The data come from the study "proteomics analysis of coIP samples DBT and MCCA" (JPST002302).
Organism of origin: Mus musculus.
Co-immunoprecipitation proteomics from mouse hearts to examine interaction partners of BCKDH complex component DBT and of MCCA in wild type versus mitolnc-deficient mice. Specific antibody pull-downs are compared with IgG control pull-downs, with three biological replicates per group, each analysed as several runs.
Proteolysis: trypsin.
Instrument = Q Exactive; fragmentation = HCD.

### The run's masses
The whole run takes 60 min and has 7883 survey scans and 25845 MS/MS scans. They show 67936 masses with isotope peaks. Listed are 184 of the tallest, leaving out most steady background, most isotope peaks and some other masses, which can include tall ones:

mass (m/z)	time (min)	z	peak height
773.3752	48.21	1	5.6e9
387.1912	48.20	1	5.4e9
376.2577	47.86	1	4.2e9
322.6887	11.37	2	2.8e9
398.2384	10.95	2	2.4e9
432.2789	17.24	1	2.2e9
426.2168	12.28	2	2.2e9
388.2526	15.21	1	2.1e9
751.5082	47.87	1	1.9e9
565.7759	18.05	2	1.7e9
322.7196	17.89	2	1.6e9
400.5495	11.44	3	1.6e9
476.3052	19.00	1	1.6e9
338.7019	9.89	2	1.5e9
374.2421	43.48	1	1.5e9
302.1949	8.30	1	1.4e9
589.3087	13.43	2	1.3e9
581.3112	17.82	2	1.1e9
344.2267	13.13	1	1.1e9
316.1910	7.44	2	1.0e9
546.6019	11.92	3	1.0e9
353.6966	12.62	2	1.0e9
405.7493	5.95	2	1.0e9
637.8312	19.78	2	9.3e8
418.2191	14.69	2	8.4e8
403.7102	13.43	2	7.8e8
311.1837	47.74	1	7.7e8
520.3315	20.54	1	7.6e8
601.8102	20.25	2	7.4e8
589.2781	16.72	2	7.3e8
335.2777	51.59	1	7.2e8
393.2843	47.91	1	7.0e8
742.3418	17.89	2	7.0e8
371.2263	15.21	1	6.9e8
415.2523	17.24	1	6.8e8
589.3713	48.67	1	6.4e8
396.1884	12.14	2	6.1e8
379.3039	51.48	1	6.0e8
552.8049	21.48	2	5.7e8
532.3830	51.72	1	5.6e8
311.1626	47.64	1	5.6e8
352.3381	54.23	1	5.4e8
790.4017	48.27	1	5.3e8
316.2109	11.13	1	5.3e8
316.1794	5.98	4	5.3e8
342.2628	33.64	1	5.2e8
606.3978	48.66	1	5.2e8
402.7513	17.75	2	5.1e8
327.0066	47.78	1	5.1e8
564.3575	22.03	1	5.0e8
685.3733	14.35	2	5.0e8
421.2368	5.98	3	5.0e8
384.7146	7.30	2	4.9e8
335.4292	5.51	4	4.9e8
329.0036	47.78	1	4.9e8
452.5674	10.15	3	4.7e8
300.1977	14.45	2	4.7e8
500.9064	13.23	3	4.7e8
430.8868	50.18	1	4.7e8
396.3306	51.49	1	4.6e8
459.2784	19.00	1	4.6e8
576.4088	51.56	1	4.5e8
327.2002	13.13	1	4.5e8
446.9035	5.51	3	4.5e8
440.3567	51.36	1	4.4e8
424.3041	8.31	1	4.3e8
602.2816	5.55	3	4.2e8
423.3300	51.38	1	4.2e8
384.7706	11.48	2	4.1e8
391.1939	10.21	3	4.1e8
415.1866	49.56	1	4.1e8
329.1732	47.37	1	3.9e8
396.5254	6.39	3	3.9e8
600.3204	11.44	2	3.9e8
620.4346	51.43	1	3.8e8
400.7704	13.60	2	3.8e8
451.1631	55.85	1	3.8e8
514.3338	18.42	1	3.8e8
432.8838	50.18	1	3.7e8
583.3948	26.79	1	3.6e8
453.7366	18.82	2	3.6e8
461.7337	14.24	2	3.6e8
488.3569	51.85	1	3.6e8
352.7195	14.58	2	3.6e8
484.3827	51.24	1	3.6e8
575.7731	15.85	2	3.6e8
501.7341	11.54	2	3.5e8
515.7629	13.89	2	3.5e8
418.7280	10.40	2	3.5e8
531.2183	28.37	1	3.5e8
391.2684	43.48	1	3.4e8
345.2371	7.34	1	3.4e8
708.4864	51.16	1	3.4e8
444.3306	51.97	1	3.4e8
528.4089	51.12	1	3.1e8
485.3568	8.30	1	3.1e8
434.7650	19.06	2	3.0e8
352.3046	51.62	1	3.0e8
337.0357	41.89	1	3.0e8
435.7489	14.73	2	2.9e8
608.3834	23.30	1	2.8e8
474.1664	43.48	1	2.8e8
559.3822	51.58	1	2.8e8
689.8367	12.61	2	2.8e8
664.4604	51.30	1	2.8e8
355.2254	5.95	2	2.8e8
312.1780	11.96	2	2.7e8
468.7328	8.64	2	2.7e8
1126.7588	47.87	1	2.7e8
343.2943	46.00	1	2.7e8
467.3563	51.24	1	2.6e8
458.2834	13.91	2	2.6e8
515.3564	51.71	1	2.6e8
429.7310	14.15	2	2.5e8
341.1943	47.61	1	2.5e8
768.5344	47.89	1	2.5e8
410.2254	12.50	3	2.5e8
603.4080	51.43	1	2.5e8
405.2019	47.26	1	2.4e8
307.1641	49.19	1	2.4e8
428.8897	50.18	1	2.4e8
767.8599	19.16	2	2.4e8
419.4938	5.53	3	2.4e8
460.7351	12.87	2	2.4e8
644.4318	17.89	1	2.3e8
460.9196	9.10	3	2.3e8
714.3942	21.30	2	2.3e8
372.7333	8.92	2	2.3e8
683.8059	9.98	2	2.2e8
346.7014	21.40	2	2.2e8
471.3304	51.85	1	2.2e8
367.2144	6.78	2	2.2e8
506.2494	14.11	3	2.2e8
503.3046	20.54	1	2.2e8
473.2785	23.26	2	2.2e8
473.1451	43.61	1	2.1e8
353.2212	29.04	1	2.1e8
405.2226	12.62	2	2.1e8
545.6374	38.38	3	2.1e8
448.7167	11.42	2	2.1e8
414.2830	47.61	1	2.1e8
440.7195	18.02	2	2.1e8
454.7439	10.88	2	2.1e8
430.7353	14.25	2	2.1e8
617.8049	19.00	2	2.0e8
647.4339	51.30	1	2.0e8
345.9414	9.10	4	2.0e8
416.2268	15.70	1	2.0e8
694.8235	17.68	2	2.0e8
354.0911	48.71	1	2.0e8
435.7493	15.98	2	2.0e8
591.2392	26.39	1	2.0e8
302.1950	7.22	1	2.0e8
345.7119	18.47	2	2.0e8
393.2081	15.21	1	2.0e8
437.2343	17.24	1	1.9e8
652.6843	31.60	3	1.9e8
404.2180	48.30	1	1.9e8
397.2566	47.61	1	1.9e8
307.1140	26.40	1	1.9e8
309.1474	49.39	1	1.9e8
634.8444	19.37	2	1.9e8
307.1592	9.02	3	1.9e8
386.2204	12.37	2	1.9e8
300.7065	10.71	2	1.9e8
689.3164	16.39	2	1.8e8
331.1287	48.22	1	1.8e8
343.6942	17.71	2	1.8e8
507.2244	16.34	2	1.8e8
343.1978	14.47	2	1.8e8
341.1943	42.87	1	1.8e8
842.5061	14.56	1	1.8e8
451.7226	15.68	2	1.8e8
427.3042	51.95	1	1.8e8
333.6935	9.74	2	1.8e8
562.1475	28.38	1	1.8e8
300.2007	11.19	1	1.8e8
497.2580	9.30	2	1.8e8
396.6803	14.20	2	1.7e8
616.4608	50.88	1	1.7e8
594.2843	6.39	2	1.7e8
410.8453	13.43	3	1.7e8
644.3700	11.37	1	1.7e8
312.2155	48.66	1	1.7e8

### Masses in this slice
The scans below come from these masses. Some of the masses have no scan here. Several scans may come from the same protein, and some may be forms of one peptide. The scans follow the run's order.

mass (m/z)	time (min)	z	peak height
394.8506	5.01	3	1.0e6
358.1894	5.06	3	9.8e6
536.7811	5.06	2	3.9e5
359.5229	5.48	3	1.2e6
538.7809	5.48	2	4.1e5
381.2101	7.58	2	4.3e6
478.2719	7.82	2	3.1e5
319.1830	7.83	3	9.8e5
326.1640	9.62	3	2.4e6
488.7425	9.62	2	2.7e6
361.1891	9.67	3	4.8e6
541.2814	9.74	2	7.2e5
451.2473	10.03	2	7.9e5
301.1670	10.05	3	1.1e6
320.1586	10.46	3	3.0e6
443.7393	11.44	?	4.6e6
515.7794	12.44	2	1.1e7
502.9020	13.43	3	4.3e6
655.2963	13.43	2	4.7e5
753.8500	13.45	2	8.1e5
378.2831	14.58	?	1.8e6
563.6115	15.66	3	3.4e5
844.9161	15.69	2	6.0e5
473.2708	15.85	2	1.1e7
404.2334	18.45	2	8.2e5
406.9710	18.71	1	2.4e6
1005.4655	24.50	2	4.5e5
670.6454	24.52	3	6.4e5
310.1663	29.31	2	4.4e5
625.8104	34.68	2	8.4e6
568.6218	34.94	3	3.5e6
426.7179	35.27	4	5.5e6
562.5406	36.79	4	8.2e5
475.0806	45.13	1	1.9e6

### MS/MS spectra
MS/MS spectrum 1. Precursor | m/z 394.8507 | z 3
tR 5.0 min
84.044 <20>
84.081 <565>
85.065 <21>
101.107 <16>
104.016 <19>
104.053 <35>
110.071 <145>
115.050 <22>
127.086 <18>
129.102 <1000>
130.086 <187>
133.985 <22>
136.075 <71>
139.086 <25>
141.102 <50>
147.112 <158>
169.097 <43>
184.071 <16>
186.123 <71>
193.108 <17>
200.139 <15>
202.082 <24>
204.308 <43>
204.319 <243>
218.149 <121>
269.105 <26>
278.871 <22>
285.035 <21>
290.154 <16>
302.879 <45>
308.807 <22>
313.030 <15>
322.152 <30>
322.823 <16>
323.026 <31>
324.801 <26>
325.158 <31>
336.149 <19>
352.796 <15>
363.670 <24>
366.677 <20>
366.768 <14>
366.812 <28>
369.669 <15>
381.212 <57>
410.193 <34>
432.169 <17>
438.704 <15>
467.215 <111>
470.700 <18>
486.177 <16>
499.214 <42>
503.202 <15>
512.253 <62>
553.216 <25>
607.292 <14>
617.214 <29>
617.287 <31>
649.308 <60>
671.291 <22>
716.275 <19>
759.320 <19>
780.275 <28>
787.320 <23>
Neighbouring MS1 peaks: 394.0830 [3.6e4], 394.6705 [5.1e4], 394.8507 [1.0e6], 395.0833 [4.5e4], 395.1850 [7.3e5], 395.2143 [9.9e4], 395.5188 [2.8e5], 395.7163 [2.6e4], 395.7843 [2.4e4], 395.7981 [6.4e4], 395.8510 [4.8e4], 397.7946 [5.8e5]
Candidate: GKGGSM[Oxidation]HMYAK
Estimated confidence: very high
Alternative assignments: none
From: Pyruvate dehydrogenase E1 component subunit alpha, somatic form, mitochondrial (Pdha1, P35486)
Assigned peaks:
147.112,y1
218.149,y2
381.212,y3
512.253,y4
649.308,y5
325.158,y5^2
470.700,y8^2
499.214,y9^2
186.123,b2
671.291,b7
336.149,b7^2
129.102,y1-18
130.086,y1-17
200.139,y2-18
438.704,y8-64^2
467.215,y9-64^2
169.097,b2-17
607.292,b7-64
184.071,internal-GGS-18
202.082,internal-GGS
432.169,internal-HMY
503.202,internal-HMYA
84.081,Imm-K-17
101.107,Imm-K
104.053,Imm-M
110.071,Imm-H
136.075,Imm-Y

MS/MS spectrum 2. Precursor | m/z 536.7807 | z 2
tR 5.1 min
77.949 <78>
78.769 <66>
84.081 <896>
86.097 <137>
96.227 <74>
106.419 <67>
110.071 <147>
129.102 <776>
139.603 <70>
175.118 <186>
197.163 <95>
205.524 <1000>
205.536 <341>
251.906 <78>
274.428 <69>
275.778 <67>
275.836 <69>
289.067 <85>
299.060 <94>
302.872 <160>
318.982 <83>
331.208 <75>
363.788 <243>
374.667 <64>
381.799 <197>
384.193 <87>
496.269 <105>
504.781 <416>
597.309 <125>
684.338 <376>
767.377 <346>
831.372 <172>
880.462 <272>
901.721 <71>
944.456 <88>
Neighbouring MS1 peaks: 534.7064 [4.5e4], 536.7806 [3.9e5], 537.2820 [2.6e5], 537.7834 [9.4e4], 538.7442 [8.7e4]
Candidate: KLM[Oxidation]SEHGVR
Estimated confidence: very high
Alternative assignments: none
From: Succinate--CoA ligase [GDP-forming] subunit beta, mitochondrial (Suclg2, Q9Z2I8)
Assigned peaks:
175.118,y1
331.208,y3
597.309,y5
684.338,y6
831.372,y7
944.456,y8
767.377,y7-64
880.462,y8-64
504.781,precursor-64^2
84.081,Imm-K-17
86.097,Imm-L/I
110.071,Imm-H

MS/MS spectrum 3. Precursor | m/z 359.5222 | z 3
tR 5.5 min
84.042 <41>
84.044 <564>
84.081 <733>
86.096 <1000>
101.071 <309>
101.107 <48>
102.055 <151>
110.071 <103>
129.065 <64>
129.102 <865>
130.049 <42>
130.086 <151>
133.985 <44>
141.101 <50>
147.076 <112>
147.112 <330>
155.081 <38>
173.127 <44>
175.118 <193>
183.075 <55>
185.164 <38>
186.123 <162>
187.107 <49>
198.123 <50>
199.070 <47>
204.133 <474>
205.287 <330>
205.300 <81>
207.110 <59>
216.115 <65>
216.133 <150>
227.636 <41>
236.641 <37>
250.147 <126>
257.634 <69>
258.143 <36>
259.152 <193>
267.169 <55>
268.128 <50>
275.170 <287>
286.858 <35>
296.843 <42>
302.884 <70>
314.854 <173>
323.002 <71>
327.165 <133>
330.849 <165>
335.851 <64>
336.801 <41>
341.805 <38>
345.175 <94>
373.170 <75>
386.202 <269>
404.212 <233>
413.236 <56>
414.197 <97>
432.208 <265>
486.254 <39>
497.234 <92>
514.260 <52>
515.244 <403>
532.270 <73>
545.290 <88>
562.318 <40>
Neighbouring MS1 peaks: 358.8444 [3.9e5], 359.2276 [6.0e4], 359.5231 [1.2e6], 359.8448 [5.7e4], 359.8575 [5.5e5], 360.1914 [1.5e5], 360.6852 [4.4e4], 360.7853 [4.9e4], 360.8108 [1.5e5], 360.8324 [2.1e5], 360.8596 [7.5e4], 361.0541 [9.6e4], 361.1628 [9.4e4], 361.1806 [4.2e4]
Candidate: SKESLQEAGK
Estimated confidence: very high
Alternative assignments: none
From: Monocarboxylate transporter 1 (Slc16a1, P53986)
Assigned peaks:
147.112,y1
204.133,y2
275.170,y3
404.212,y4
532.270,y5
216.133,b2
345.175,b3
432.208,b4
545.290,b5
129.102,y1-18
130.086,y1-17
186.123,y2-18
187.107,y2-17
258.143,y3-17
386.202,y4-18
514.260,y5-18
515.244,y5-17
257.634,y5-18^2
486.254,y9-18^2
198.123,b2-18
327.165,b3-18
414.197,b4-18
129.065,internal-AG
84.044,Imm-E-18
84.081,Imm-K-17
86.096,Imm-L/I
101.071,Imm-Q
101.107,Imm-K
102.055,Imm-E

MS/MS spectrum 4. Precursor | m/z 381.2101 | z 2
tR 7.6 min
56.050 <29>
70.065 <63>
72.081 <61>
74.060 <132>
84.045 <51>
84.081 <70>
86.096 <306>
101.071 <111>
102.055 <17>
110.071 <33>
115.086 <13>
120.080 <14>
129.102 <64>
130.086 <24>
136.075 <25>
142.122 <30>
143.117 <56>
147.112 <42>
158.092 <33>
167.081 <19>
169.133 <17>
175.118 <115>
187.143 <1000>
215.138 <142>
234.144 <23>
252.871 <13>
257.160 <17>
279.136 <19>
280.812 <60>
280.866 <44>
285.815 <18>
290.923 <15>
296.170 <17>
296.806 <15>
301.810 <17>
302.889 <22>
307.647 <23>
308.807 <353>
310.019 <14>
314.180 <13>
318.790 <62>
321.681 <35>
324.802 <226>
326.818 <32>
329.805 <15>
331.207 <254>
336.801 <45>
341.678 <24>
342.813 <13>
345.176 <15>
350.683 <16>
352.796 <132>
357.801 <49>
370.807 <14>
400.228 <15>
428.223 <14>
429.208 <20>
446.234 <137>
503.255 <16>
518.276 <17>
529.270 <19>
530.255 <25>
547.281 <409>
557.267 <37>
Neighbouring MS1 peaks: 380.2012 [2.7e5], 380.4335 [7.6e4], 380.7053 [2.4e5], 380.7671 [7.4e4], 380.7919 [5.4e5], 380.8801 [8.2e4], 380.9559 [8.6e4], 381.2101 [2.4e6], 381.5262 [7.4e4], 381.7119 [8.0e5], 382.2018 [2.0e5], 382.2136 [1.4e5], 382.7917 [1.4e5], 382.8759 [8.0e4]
Candidate: unassigned

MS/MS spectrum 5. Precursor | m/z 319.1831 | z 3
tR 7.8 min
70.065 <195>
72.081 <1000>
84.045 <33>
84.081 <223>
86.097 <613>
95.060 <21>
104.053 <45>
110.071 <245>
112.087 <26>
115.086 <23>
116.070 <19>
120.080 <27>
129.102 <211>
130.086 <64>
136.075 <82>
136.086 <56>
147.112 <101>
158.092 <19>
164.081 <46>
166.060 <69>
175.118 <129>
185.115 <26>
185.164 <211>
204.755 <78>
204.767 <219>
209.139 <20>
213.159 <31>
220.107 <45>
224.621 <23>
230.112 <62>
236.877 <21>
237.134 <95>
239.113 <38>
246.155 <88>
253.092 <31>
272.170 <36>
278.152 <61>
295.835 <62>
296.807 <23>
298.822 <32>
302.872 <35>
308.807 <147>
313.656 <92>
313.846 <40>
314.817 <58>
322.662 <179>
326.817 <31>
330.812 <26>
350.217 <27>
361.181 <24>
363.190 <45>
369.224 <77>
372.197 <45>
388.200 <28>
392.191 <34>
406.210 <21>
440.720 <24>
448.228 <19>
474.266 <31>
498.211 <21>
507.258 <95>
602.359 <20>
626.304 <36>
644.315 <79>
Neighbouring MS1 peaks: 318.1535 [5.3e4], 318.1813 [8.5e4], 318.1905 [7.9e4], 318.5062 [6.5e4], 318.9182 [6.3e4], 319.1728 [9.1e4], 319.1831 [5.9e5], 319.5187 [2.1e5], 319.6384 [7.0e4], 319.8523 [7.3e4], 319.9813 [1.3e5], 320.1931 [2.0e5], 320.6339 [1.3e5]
Candidate: VIVHTQMK
Estimated confidence: very high
Alternative assignments: none
From: Large ribosomal subunit protein uL3-like (Rpl3l, E9PWZ3)
Assigned peaks:
147.112,y1
278.152,y2
406.210,y3
507.258,y4
644.315,y5
322.662,y5^2
372.197,y6^2
213.159,b2
129.102,y1-18
130.086,y1-17
388.200,y3-18
626.304,y5-18
313.656,y5-18^2
363.190,y6-18^2
185.164,a2
209.139,internal-VH-28
230.112,internal-TQ
237.134,internal-VH
239.113,internal-HT
350.217,internal-IVH
498.211,internal-HTQM
72.081,Imm-V
84.045,Imm-Q-17
84.081,Imm-K-17
86.097,Imm-L/I
104.053,Imm-M
110.071,Imm-H

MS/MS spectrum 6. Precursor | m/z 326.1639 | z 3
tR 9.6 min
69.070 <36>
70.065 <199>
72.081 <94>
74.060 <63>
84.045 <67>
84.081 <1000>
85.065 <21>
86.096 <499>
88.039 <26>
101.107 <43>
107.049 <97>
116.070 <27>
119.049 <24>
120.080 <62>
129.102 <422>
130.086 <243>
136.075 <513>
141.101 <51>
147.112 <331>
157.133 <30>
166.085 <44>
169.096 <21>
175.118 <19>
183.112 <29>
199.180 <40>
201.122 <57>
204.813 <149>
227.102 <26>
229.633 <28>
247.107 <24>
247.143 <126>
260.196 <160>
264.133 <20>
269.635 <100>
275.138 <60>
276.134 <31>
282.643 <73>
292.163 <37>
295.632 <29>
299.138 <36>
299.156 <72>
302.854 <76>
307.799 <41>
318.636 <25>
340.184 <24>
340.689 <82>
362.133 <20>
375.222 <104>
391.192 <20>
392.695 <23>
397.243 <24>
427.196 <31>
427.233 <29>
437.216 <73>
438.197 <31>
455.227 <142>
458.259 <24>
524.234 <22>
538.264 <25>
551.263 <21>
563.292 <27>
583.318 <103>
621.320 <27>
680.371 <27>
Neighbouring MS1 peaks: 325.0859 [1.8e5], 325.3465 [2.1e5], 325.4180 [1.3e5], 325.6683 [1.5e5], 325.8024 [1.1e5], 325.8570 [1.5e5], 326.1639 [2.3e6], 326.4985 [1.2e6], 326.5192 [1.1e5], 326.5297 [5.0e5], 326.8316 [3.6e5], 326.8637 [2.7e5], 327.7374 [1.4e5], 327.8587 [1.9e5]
Candidate: KYYM[Oxidation]DLK
Estimated confidence: very high
Alternative assignments: none
From: Transcriptional activator protein Pur-alpha (Pura, P42669)
Assigned peaks:
147.112,y1
74.060,y1^2
260.196,y2
375.222,y3
292.163,b2
455.227,b3
129.102,y1-18
130.086,y1-17
458.259,y4-64
621.320,y5-64
275.138,b2-17
437.216,b3-18
438.197,b3-17
538.264,b4-64
101.107,a1
427.233,a3
84.081,Imm-K-17
86.096,Imm-L/I
88.039,Imm-D
136.075,Imm-Y

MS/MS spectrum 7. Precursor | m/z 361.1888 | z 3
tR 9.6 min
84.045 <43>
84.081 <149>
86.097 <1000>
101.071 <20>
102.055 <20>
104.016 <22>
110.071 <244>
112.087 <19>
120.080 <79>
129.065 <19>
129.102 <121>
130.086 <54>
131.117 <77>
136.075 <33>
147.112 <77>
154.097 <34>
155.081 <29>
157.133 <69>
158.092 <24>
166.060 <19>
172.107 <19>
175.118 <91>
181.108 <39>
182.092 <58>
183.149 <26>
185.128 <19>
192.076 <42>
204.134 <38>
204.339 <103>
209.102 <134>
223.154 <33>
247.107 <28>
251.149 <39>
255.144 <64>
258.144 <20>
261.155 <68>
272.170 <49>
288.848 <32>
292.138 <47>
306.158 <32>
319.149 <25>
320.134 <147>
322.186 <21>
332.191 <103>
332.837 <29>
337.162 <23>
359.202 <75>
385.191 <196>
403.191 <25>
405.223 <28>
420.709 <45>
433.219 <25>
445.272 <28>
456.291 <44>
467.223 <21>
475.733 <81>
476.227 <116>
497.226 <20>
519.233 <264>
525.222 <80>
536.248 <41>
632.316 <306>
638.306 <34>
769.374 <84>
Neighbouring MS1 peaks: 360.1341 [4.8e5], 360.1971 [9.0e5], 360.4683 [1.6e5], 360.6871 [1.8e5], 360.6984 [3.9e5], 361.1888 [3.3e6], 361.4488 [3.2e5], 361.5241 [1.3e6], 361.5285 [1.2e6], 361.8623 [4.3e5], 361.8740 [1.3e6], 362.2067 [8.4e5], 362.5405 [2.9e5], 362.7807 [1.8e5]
Candidate: LQAHLC[Carbamidomethyl]SPR
Estimated confidence: very high
Alternative assignments: none
From: E3 ubiquitin-protein ligase NHLRC1 (Nhlrc1, Q8BR37)
Assigned peaks:
175.118,y1
272.170,y2
359.202,y3
519.233,y4
632.316,y5
769.374,y6
385.191,y6^2
420.709,y7^2
158.092,y1-17
255.144,y2-17
475.733,y8-18^2
476.227,y8-17^2
433.219,b4-17
181.108,internal-AH-28
209.102,internal-AH
223.154,internal-HL-28
251.149,internal-HL
322.186,internal-AHL
337.162,internal-QAH
84.045,Imm-Q-17
86.097,Imm-L/I
101.071,Imm-Q
110.071,Imm-H
112.087,Imm-R-17

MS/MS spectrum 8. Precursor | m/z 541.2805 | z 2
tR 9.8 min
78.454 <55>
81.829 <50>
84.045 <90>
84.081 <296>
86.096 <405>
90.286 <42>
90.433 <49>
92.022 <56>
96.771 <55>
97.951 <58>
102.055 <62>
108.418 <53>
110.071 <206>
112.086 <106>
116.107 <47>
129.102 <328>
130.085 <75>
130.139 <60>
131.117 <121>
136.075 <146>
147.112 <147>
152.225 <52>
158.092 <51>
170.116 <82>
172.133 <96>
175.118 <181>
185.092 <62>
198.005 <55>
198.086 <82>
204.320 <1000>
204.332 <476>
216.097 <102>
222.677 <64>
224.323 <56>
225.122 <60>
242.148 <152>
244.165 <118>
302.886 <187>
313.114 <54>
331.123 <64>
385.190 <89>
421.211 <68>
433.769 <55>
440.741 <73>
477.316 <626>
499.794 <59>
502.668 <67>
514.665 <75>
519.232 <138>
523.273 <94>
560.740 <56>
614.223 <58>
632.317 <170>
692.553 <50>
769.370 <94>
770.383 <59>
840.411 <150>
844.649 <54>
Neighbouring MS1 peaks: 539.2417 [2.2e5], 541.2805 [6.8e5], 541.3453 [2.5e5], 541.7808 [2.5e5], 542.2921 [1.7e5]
The same neutral mass as scan 7, in a different charge state and at about the same time. The peaks in common include scan 7's y1, y4, y5, y6 and y6^2.
Candidate: LQAHLC[Carbamidomethyl]SPR
Estimated confidence: very high
Alternative assignments: none
From: E3 ubiquitin-protein ligase NHLRC1 (Nhlrc1, Q8BR37)
Assigned peaks:
175.118,y1
519.232,y4
632.317,y5
769.370,y6
385.190,y6^2
840.411,y7
242.148,b2
158.092,y1-17
225.122,b2-17
84.045,Imm-Q-17
86.096,Imm-L/I
110.071,Imm-H
112.086,Imm-R-17

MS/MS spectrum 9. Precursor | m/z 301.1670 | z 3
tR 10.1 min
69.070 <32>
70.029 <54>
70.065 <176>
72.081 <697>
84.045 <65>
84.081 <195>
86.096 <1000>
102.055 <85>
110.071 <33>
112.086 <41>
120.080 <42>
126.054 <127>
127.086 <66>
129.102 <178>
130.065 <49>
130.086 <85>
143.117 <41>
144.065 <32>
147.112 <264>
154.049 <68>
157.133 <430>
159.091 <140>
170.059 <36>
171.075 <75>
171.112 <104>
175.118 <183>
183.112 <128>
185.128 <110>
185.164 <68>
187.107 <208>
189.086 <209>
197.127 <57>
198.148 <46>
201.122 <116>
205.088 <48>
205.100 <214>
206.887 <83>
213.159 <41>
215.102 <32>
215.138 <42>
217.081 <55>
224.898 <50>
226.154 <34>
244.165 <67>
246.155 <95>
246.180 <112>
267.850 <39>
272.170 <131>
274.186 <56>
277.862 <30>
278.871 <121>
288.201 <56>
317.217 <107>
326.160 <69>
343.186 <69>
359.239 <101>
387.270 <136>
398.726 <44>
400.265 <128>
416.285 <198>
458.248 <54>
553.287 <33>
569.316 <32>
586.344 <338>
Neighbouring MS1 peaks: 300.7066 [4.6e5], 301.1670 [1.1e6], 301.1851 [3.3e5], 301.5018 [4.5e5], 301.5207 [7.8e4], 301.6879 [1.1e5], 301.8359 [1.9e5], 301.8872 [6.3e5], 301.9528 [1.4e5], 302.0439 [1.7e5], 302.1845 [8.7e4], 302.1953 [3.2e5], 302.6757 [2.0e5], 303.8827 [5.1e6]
Candidate: SEVWRPK
Estimated confidence: very high
Alternative assignments: none
From: Methylmalonic aciduria type A homolog, mitochondrial (Mmaa, Q8C7H1)
Assigned peaks:
147.112,y1
244.165,y2
400.265,y3
586.344,y4
217.081,b2
129.102,y1-18
130.086,y1-17
226.154,y2-18
569.316,y4-17
398.726,y6-18^2
189.086,a2
70.065,Imm-P
72.081,Imm-V
84.045,Imm-E-18
84.081,Imm-K-17
102.055,Imm-E
112.086,Imm-R-17
159.091,Imm-W

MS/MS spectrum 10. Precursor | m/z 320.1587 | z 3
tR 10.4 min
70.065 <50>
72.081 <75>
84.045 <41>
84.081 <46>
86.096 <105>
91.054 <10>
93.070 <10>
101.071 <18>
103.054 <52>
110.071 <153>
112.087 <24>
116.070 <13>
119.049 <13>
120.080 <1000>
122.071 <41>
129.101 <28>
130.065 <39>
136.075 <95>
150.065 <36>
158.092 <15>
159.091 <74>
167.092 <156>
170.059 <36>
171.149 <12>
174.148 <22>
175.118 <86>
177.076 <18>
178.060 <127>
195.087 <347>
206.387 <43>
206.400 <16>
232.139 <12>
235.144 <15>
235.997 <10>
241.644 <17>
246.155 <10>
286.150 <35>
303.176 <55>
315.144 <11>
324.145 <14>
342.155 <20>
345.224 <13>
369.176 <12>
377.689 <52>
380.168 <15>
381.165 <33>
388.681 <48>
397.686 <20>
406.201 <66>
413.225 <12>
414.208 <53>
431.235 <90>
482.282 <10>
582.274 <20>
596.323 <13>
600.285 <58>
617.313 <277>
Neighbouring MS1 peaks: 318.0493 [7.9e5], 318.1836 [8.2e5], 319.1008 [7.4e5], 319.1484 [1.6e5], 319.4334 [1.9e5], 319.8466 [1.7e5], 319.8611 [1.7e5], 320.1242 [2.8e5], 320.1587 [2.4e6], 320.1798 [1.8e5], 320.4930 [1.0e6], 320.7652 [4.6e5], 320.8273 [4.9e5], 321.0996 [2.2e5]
Candidate: FGHWQQR
Estimated confidence: very high
Alternative assignments: none
From: E3 ubiquitin-protein ligase NHLRC1 (Nhlrc1, Q8BR37)
Assigned peaks:
175.118,y1
303.176,y2
431.235,y3
617.313,y4
377.689,y5^2
406.201,y6^2
342.155,b3
158.092,y1-17
286.150,y2-17
413.225,y3-18
414.208,y3-17
600.285,y4-17
369.176,y5-17^2
397.686,y6-17^2
324.145,b3-18
167.092,internal-GH-28
195.087,internal-GH
315.144,internal-WQ
381.165,internal-GHW
84.045,Imm-Q-17
101.071,Imm-Q
110.071,Imm-H
112.087,Imm-R-17
120.080,Imm-F
159.091,Imm-W

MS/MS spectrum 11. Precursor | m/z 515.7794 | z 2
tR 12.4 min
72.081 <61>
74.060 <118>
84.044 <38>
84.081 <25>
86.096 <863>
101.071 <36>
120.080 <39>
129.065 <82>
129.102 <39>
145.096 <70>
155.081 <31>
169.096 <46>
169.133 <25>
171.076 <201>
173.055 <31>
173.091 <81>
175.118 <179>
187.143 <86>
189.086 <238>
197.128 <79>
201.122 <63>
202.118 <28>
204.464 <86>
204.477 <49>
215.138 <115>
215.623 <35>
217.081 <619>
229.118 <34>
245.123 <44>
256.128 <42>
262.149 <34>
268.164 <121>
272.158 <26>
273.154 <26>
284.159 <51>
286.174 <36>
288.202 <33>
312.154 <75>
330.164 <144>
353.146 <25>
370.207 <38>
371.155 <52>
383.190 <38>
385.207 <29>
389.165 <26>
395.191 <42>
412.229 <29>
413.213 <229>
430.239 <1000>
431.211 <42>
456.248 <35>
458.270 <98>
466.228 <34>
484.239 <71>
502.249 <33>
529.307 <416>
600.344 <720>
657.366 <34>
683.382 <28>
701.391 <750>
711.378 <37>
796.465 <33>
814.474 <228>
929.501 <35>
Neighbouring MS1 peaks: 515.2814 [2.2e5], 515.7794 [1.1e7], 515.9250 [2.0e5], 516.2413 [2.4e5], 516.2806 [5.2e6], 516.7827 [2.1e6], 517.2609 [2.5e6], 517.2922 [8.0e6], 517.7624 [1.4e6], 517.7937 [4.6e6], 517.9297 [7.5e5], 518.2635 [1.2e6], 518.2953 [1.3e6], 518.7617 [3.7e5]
Candidate: TDLTAVPASR
Estimated confidence: very high
Alternative assignments: none
From: Isovaleryl-CoA dehydrogenase, mitochondrial (Ivd, Q9JHI5)
Assigned peaks:
175.118,y1
262.149,y2
430.239,y4
529.307,y5
600.344,y6
701.391,y7
814.474,y8
929.501,y9
217.081,b2
330.164,b3
431.211,b4
502.249,b5
245.123,y2-17
412.229,y4-18
413.213,y4-17
683.382,y7-18
796.465,y8-18
456.248,y9-18^2
312.154,b3-18
484.239,b5-18
74.060,a1
189.086,a2
145.096,internal-TA-28
155.081,internal-TA-18
169.096,internal-PA
169.133,internal-VP-28
173.091,internal-TA
187.143,internal-LT-28
197.128,internal-VP
201.122,internal-DL-28
215.138,internal-LT
229.118,internal-DL
256.128,internal-PAS
268.164,internal-AVP
272.158,internal-TAV
286.174,internal-LTA
72.081,Imm-V
86.096,Imm-L/I

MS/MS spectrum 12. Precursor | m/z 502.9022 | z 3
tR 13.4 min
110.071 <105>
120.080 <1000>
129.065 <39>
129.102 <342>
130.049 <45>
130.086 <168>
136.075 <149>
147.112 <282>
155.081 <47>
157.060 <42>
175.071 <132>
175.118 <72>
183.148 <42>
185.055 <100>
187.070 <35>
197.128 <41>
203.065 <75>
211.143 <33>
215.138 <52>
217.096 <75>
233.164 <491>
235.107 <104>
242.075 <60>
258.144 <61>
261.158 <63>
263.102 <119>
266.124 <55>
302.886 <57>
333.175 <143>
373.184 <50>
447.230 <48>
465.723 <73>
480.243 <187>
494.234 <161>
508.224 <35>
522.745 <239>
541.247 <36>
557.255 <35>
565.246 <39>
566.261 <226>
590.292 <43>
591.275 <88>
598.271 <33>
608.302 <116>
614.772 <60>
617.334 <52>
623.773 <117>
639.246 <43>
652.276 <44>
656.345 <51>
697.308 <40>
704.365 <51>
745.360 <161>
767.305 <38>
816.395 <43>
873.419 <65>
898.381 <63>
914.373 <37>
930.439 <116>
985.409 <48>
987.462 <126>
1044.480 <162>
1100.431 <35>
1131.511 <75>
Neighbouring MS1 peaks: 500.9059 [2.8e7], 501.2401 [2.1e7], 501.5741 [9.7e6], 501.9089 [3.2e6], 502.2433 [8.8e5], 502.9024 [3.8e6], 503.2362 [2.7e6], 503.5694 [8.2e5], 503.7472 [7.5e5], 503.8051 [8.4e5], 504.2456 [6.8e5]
Candidate: IFDSGGGGAHQFGEK
Estimated confidence: very high
Alternative assignments: none
From: E3 ubiquitin-protein ligase NHLRC1 (Nhlrc1, Q8BR37)
Assigned peaks:
147.112,y1
333.175,y3
480.243,y4
608.302,y5
745.360,y6
373.184,y6^2
816.395,y7
873.419,y8
930.439,y9
465.723,y9^2
987.462,y10
494.234,y10^2
1044.480,y11
522.745,y11^2
1131.511,y12
566.261,y12^2
623.773,y13^2
697.308,y14^2
261.158,b2
129.102,y1-18
130.086,y1-17
258.144,y2-18
590.292,y5-18
591.275,y5-17
557.255,y12-18^2
614.772,y13-18^2
233.164,a2
129.065,internal-GA
175.071,internal-DS-28
185.055,internal-DS-18
187.070,internal-GE
203.065,internal-DS
235.107,internal-FD-28
263.102,internal-FD
266.124,internal-HQ
110.071,Imm-H
120.080,Imm-F

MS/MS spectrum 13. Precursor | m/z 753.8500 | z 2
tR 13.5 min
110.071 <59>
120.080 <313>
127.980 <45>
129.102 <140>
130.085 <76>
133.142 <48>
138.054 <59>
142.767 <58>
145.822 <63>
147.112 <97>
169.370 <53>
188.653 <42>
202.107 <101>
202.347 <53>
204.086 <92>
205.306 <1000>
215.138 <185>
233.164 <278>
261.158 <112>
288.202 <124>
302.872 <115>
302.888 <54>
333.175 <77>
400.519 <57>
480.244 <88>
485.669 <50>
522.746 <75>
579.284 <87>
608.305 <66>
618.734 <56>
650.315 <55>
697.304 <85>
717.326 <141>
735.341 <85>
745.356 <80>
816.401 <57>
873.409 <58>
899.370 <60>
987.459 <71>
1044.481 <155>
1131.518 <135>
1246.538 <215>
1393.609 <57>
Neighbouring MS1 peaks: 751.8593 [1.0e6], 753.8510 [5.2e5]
The same neutral mass as scan 12, in a different charge state and at about the same time. Shared peaks include scan 12's y6, y7, y8, y10, y11, y11^2, y12 and y14^2.
Candidate: IFDSGGGGAHQFGEK
Estimated confidence: very high
Alternative assignments: none
From: E3 ubiquitin-protein ligase NHLRC1 (Nhlrc1, Q8BR37)
Assigned peaks:
147.112,y1
333.175,y3
480.244,y4
608.305,y5
745.356,y6
816.401,y7
873.409,y8
987.459,y10
1044.481,y11
522.746,y11^2
1131.518,y12
1246.538,y13
1393.609,y14
697.304,y14^2
261.158,b2
129.102,y1-18
130.085,y1-17
233.164,a2
110.071,Imm-H
120.080,Imm-F

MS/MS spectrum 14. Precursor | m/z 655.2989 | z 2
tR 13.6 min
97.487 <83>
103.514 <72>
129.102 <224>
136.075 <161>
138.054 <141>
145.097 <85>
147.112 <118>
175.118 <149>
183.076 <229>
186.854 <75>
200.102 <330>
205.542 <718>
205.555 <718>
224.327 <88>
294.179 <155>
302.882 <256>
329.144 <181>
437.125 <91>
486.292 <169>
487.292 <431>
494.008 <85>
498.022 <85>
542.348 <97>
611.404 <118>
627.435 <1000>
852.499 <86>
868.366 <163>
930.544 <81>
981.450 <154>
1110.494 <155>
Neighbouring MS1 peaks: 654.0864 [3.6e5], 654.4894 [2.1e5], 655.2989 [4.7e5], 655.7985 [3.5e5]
Candidate: AQEIDQTN[Deamidated]DFK
Estimated confidence: low
Alternative assignments: AQEIDQ[Deamidated]TNDFK, low
From: Isovaleryl-CoA dehydrogenase, mitochondrial (Ivd, Q9JHI5)
Assigned peaks under the best match:
147.112,y1
294.179,y2
868.366,y7
981.450,y8
1110.494,y9
200.102,b2
329.144,b3
129.102,y1-18
183.076,b2-17

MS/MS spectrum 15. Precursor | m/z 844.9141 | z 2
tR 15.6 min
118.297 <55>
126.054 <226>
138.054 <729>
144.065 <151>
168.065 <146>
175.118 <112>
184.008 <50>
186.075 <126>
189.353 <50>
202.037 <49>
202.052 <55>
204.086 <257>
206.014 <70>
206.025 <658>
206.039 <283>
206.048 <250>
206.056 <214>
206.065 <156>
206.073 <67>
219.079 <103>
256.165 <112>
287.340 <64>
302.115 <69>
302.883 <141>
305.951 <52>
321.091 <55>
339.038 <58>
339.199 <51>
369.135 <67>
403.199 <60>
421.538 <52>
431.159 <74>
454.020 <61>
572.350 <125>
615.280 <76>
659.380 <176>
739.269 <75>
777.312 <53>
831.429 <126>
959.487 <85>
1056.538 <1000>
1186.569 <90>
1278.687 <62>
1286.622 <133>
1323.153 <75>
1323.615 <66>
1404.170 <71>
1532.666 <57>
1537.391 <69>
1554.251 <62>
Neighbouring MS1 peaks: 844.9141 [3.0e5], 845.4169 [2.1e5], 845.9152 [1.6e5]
Candidate: AIAM[Oxidation]TEPGAGSDLQGVR
Estimated confidence: high
Alternative assignments: none
From: Long-chain specific acyl-CoA dehydrogenase, mitochondrial (Acadl, P51174)
Assigned peaks:
175.118,y1
572.350,y5
831.429,y8
959.487,y10
1056.538,y11
1286.622,y13
256.165,b3
403.199,b4
339.199,b4-64
615.280,b6-18

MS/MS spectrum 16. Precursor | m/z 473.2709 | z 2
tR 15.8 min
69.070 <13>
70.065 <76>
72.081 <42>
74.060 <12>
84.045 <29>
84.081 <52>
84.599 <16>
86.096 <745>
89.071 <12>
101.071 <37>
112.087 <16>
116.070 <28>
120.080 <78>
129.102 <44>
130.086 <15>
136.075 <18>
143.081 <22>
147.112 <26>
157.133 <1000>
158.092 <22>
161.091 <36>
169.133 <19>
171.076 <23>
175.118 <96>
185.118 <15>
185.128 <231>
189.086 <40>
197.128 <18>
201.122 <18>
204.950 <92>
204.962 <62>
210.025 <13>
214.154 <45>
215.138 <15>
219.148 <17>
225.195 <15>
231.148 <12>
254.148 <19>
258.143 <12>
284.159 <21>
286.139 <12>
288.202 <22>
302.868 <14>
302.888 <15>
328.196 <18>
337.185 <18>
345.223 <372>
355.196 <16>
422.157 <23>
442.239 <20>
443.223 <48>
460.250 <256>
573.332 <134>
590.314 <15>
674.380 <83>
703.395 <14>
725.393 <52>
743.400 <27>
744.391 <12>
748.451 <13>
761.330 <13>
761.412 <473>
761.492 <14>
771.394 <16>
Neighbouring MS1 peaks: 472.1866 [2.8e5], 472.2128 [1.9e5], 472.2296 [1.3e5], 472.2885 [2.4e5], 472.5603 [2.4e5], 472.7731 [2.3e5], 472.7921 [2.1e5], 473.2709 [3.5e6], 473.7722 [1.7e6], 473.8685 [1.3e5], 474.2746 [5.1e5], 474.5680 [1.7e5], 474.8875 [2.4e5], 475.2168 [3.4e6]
Candidate: AISTLN[Deamidated]GLR
Estimated confidence: very high
Alternative assignments: none
From: ELAV-like protein 1 (Elavl1, P70372)
Assigned peaks:
175.118,y1
288.202,y2
345.223,y3
460.250,y4
573.332,y5
674.380,y6
761.412,y7
185.128,b2
158.092,y1-17
328.196,y3-17
442.239,y4-18
443.223,y4-17
743.400,y7-18
744.391,y7-17
254.148,b3-18
355.196,b4-18
157.133,a2
161.091,internal-ST-28
171.076,internal-ST-18
189.086,internal-ST
197.128,internal-TL-18
201.122,internal-IS
215.138,internal-TL
286.139,internal-LN[Deamidated]G
74.060,Imm-T
86.096,Imm-L/I
112.087,Imm-R-17

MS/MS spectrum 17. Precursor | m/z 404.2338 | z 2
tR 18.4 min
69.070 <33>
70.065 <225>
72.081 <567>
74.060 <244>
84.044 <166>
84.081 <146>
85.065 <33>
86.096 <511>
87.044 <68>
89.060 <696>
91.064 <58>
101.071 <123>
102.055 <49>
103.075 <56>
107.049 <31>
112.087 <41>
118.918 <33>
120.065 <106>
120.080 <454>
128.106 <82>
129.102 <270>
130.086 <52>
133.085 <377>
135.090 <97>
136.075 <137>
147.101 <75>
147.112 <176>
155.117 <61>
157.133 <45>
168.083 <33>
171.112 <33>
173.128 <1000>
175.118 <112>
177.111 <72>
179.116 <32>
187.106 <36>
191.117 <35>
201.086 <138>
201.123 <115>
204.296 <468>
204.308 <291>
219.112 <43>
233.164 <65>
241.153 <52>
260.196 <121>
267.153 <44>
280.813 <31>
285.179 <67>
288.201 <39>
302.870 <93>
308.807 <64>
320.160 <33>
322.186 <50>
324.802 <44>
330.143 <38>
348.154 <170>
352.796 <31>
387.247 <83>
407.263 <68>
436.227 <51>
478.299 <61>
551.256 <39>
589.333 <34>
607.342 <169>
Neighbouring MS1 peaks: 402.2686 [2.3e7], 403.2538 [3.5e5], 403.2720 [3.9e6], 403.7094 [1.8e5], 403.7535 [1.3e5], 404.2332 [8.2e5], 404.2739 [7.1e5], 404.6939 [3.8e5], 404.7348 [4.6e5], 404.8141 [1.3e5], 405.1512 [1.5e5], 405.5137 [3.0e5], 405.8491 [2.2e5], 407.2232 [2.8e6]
Candidate: TVEAFLK
Estimated confidence: very high
Alternative assignments: none
From: Voltage-dependent L-type calcium channel subunit alpha-1C (Cacna1c, Q01815) (or a close relative)
Assigned peaks:
147.112,y1
260.196,y2
407.263,y3
478.299,y4
607.342,y5
201.123,b2
129.102,y1-18
130.086,y1-17
589.333,y5-18
74.060,a1
173.128,a2
191.117,internal-AF-28
201.086,internal-EA
219.112,internal-AF
330.143,internal-EAF-18
348.154,internal-EAF
72.081,Imm-V
84.044,Imm-E-18
84.081,Imm-K-17
86.096,Imm-L/I
102.055,Imm-E
120.080,Imm-F

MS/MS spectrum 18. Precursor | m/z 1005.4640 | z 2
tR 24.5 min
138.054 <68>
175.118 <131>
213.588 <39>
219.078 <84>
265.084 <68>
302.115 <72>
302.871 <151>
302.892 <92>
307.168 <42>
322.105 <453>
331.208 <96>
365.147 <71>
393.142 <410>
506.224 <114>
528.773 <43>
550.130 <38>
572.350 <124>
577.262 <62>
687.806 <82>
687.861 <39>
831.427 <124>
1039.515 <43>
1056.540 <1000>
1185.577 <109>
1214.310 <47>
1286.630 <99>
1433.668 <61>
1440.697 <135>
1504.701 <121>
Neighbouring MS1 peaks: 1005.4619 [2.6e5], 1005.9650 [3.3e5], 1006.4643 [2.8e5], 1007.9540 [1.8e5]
Compared with scan 15, the neutral mass is about 321.10 Da heavier. Shared peaks include that scan's y1, y5, y8, y11 and y13. Shifted by that mass: scan 15's b3 to 577.262 (b6 here).
Candidate: C[Trioxidation]IGAIAM[Oxidation]TEPGAGSDLQGVR
Estimated confidence: high
Alternative assignments: none
From: Long-chain specific acyl-CoA dehydrogenase, mitochondrial (Acadl, P51174)
Assigned peaks:
175.118,y1
331.208,y3
572.350,y5
831.427,y8
1056.540,y11
528.773,y11^2
1185.577,y12
1286.630,y13
1433.668,y14
1504.701,y15
265.084,b2
322.105,b3
393.142,b4
506.224,b5
577.262,b6
1039.515,y11-17
1440.697,y15-64
365.147,a4
219.078,internal-AM[Oxidation]

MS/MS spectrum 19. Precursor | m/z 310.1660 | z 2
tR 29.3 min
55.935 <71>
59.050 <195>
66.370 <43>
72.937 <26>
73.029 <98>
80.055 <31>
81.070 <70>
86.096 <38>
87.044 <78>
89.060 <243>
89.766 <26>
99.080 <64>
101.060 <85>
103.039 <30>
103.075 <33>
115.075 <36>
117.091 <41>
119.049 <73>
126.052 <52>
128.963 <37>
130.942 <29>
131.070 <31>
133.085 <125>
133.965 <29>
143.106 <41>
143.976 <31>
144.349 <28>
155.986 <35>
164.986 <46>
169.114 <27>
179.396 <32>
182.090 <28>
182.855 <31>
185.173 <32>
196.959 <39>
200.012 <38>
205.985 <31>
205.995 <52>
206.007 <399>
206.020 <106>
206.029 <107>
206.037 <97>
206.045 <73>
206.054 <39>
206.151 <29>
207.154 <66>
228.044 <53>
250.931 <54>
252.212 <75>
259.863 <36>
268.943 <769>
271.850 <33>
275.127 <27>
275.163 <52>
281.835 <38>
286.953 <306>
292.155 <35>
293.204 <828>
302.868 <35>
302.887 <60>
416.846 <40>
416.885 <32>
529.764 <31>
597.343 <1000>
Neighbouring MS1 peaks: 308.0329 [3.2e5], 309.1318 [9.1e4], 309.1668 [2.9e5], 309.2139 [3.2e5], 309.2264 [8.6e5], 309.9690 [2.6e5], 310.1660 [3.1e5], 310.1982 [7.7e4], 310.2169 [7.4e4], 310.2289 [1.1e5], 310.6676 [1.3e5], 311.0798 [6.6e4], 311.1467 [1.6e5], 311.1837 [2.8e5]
Candidate: unidentified

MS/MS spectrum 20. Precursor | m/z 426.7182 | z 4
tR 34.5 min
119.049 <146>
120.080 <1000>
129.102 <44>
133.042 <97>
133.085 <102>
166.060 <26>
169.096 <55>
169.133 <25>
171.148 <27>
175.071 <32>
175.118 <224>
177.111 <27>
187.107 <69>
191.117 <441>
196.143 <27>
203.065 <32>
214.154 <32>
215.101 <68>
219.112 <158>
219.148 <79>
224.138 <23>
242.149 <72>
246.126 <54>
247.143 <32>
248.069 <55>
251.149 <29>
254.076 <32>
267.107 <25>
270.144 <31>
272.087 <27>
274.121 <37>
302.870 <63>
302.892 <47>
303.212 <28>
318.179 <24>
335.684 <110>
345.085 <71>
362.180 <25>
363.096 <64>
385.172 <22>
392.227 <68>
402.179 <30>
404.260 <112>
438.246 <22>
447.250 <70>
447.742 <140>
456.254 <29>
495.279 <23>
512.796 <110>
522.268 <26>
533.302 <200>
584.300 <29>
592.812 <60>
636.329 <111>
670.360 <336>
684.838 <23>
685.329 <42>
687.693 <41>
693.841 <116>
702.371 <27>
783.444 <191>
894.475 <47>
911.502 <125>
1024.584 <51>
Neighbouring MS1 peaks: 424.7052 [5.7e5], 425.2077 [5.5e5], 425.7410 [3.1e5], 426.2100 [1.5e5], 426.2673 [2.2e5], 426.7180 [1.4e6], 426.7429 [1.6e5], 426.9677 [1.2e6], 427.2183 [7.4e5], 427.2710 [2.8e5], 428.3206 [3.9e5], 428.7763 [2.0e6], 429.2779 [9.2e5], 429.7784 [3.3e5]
Candidate: AFVDSC[Carbamidomethyl]LQLHETKR
Estimated confidence: very high
Alternative assignments: none
From: Long-chain specific acyl-CoA dehydrogenase, mitochondrial (Acadl, P51174)
Assigned peaks:
175.118,y1
303.212,y2
404.260,y3
533.302,y4
670.360,y5
335.684,y5^2
783.444,y6
392.227,y6^2
911.502,y7
456.254,y7^2
1024.584,y8
512.796,y8^2
592.812,y9^2
636.329,y10^2
693.841,y11^2
219.112,b2
318.179,b3
894.475,y7-17
447.250,y7-18^2
447.742,y7-17^2
584.300,y9-17^2
684.838,y11-18^2
685.329,y11-17^2
191.117,a2
175.071,internal-DS-28
187.107,internal-VD-28
203.065,internal-DS
214.154,internal-LQ-28
215.101,internal-VD
219.148,internal-FV-28
242.149,internal-LQ
246.126,internal-C[Carbamidomethyl]L-28
247.143,internal-FV
248.069,internal-SC[Carbamidomethyl]
251.149,internal-LH
267.107,internal-HE
274.121,internal-C[Carbamidomethyl]L
345.085,internal-DSC[Carbamidomethyl]-18
363.096,internal-DSC[Carbamidomethyl]
402.179,internal-C[Carbamidomethyl]LQ
120.080,Imm-F
133.042,Imm-C(cam)

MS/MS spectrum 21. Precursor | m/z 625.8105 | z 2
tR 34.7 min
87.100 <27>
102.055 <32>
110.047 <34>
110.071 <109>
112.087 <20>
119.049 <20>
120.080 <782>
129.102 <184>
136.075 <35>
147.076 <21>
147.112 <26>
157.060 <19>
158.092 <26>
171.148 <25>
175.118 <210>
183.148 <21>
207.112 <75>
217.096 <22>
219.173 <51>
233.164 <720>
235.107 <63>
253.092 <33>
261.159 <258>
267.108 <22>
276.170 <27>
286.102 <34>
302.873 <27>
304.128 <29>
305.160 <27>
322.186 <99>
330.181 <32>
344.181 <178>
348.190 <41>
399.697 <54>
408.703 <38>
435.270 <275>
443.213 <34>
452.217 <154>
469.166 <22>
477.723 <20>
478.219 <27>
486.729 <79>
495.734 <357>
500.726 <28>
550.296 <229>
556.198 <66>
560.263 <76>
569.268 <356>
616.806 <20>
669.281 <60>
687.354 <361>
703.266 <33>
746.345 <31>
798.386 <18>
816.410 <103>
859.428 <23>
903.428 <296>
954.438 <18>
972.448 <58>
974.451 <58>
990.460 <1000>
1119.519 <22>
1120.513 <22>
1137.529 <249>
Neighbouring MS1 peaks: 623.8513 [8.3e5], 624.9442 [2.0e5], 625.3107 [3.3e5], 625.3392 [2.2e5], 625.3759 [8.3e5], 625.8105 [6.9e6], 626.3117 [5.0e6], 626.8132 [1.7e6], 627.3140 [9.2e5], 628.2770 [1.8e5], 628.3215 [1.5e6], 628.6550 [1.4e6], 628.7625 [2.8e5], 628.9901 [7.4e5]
Candidate: IFSSEHDIFR
Estimated confidence: very high
Alternative assignments: none
From: Long-chain specific acyl-CoA dehydrogenase, mitochondrial (Acadl, P51174)
Assigned peaks:
175.118,y1
322.186,y2
435.270,y3
550.296,y4
687.354,y5
344.181,y5^2
408.703,y6^2
903.428,y7
452.217,y7^2
990.460,y8
495.734,y8^2
1137.529,y9
569.268,y9^2
261.159,b2
348.190,b3
158.092,y1-17
305.160,y2-17
798.386,y6-18
399.697,y6-18^2
443.213,y7-18^2
972.448,y8-18
486.729,y8-18^2
1119.519,y9-18
560.263,y9-18^2
330.181,b3-18
233.164,a2
616.806,precursor-18^2
207.112,internal-FS-28
217.096,internal-FS-18
235.107,internal-FS
253.092,internal-HD
267.108,internal-EH
469.166,internal-SEHD
102.055,Imm-E
110.071,Imm-H
112.087,Imm-R-17
120.080,Imm-F
1120.513,y9-18 13C

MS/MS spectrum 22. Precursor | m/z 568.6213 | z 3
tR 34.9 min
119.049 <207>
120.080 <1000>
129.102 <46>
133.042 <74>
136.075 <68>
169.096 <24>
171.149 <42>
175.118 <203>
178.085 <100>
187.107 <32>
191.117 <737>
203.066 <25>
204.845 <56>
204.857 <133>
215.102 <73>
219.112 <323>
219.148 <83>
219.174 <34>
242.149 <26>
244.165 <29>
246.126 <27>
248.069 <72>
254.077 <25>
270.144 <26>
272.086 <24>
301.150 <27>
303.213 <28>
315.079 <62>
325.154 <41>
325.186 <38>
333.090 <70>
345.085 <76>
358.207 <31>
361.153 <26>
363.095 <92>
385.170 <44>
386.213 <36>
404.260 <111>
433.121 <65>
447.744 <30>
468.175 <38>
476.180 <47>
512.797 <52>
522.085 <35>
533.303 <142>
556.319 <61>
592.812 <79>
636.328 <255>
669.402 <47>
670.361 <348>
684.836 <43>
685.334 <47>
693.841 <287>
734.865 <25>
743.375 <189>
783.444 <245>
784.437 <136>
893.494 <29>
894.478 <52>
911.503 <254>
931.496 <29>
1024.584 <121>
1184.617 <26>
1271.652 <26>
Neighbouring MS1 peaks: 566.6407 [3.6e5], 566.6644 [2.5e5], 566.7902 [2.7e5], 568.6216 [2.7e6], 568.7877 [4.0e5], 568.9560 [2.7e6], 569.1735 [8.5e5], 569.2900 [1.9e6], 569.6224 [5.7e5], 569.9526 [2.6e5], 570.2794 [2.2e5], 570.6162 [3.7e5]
The same neutral mass as scan 20, in a different charge state and at about the same time. Recurring here: scan 20's y5, y6, y7, y8, y8^2, y9^2, y10^2 and y11^2.
Candidate: AFVDSC[Carbamidomethyl]LQLHETKR
Estimated confidence: very high
Alternative assignments: none
From: Long-chain specific acyl-CoA dehydrogenase, mitochondrial (Acadl, P51174)
Assigned peaks:
175.118,y1
303.213,y2
404.260,y3
533.303,y4
670.361,y5
783.444,y6
911.503,y7
1024.584,y8
512.797,y8^2
1184.617,y9
592.812,y9^2
1271.652,y10
636.328,y10^2
693.841,y11^2
743.375,y12^2
219.112,b2
893.494,y7-18
894.478,y7-17
447.744,y7-17^2
684.836,y11-18^2
685.334,y11-17^2
734.865,y12-17^2
191.117,a2
187.107,internal-VD-28
203.066,internal-DS
215.102,internal-VD
242.149,internal-LQ
248.069,internal-SC[Carbamidomethyl]
345.085,internal-DSC[Carbamidomethyl]-18
361.153,internal-SC[Carbamidomethyl]L
363.095,internal-DSC[Carbamidomethyl]
476.180,internal-DSC[Carbamidomethyl]L
120.080,Imm-F
133.042,Imm-C(cam)

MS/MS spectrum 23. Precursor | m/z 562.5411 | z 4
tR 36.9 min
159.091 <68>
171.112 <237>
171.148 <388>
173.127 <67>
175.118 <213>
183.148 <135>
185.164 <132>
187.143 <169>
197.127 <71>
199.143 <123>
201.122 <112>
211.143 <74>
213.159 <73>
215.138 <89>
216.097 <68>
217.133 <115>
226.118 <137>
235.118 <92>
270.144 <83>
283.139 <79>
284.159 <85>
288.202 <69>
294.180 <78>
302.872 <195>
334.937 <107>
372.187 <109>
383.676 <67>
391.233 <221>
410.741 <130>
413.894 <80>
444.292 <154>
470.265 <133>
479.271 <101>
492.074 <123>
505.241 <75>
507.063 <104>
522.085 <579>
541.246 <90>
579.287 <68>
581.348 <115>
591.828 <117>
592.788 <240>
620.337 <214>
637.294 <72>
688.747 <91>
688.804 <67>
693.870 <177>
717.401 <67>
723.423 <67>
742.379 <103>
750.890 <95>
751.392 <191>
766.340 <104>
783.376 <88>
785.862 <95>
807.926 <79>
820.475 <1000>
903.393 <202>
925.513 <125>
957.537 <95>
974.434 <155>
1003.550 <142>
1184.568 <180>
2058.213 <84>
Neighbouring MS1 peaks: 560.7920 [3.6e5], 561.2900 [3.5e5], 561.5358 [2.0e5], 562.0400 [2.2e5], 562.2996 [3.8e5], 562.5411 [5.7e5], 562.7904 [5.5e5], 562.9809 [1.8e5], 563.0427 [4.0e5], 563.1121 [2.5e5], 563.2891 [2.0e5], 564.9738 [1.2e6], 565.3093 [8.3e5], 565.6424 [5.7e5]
Candidate: AVTNM[Oxidation]TLNFGPQHPAAHGVLR
Estimated confidence: very high
Alternative assignments: none
From: NADH dehydrogenase [ubiquinone] iron-sulfur protein 2, mitochondrial (Ndufs2, Q91WD5)
Assigned peaks:
175.118,y1
288.202,y2
444.292,y4
581.348,y5
723.423,y7
820.475,y8
410.741,y8^2
957.537,y9
479.271,y9^2
591.828,y11^2
620.337,y12^2
413.894,y12^3
693.870,y13^2
750.890,y14^2
171.112,b2
742.379,y14-17^2
283.139,internal-GPQ

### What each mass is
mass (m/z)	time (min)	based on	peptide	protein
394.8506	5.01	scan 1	GKGGSM[Oxidation]HMYAK	Pdha1
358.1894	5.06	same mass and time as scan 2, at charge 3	KLM[Oxidation]SEHGVR	Suclg2
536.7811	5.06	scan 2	KLM[Oxidation]SEHGVR	Suclg2
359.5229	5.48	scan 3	SKESLQEAGK	Slc16a1
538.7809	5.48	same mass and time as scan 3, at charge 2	SKESLQEAGK	Slc16a1
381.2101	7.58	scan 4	unlabelled	-
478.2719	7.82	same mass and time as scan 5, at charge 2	VIVHTQMK	Rpl3l
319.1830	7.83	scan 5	VIVHTQMK	Rpl3l
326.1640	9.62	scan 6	KYYM[Oxidation]DLK	Pura
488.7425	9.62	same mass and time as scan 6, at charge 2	KYYM[Oxidation]DLK	Pura
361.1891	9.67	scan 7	LQAHLC[Carbamidomethyl]SPR	Nhlrc1
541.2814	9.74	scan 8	LQAHLC[Carbamidomethyl]SPR	Nhlrc1
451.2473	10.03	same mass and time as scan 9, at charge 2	SEVWRPK	Mmaa
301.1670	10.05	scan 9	SEVWRPK	Mmaa
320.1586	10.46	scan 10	FGHWQQR	Nhlrc1
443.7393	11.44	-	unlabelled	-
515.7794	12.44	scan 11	TDLTAVPASR	Ivd
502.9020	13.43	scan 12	IFDSGGGGAHQFGEK	Nhlrc1
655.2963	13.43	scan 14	AQEIDQTN[Deamidated]DFK (site uncertain)	Ivd
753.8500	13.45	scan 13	IFDSGGGGAHQFGEK	Nhlrc1
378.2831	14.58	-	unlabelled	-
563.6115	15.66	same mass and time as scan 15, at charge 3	AIAM[Oxidation]TEPGAGSDLQGVR	Acadl
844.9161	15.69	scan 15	AIAM[Oxidation]TEPGAGSDLQGVR	Acadl
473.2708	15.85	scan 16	AISTLN[Deamidated]GLR	Elavl1
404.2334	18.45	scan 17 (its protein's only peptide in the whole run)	TVEAFLK	Cacna1c (or a close relative) (rests on one peptide)
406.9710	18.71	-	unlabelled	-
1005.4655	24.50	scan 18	C[Trioxidation]IGAIAM[Oxidation]TEPGAGSDLQGVR	Acadl
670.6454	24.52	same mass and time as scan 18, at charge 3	C[Trioxidation]IGAIAM[Oxidation]TEPGAGSDLQGVR	Acadl
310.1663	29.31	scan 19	unlabelled	-
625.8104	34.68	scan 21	IFSSEHDIFR	Acadl
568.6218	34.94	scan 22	AFVDSC[Carbamidomethyl]LQLHETKR	Acadl
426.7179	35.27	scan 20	AFVDSC[Carbamidomethyl]LQLHETKR	Acadl
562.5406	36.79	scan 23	AVTNM[Oxidation]TLNFGPQHPAAHGVLR	Ndufs2
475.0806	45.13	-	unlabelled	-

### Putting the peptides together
- Scans 7, 8, 10, 12 and 13: 3 peptides of E3 ubiquitin-protein ligase NHLRC1 (Nhlrc1, Q8BR37). These scans cover residues 35-41, 155-169 and 259-267 of its 401 residues.
- Scans 11 and 14: 2 peptides of Isovaleryl-CoA dehydrogenase, mitochondrial (Ivd, Q9JHI5). These scans cover residues 66-76 and 212-221 of its 424 residues.
- Scans 15, 18, 20, 21 and 22: 4 peptides of Long-chain specific acyl-CoA dehydrogenase, mitochondrial (Acadl, P51174). These scans cover residues 52-61, 166-185 and 346-359 of its 430 residues.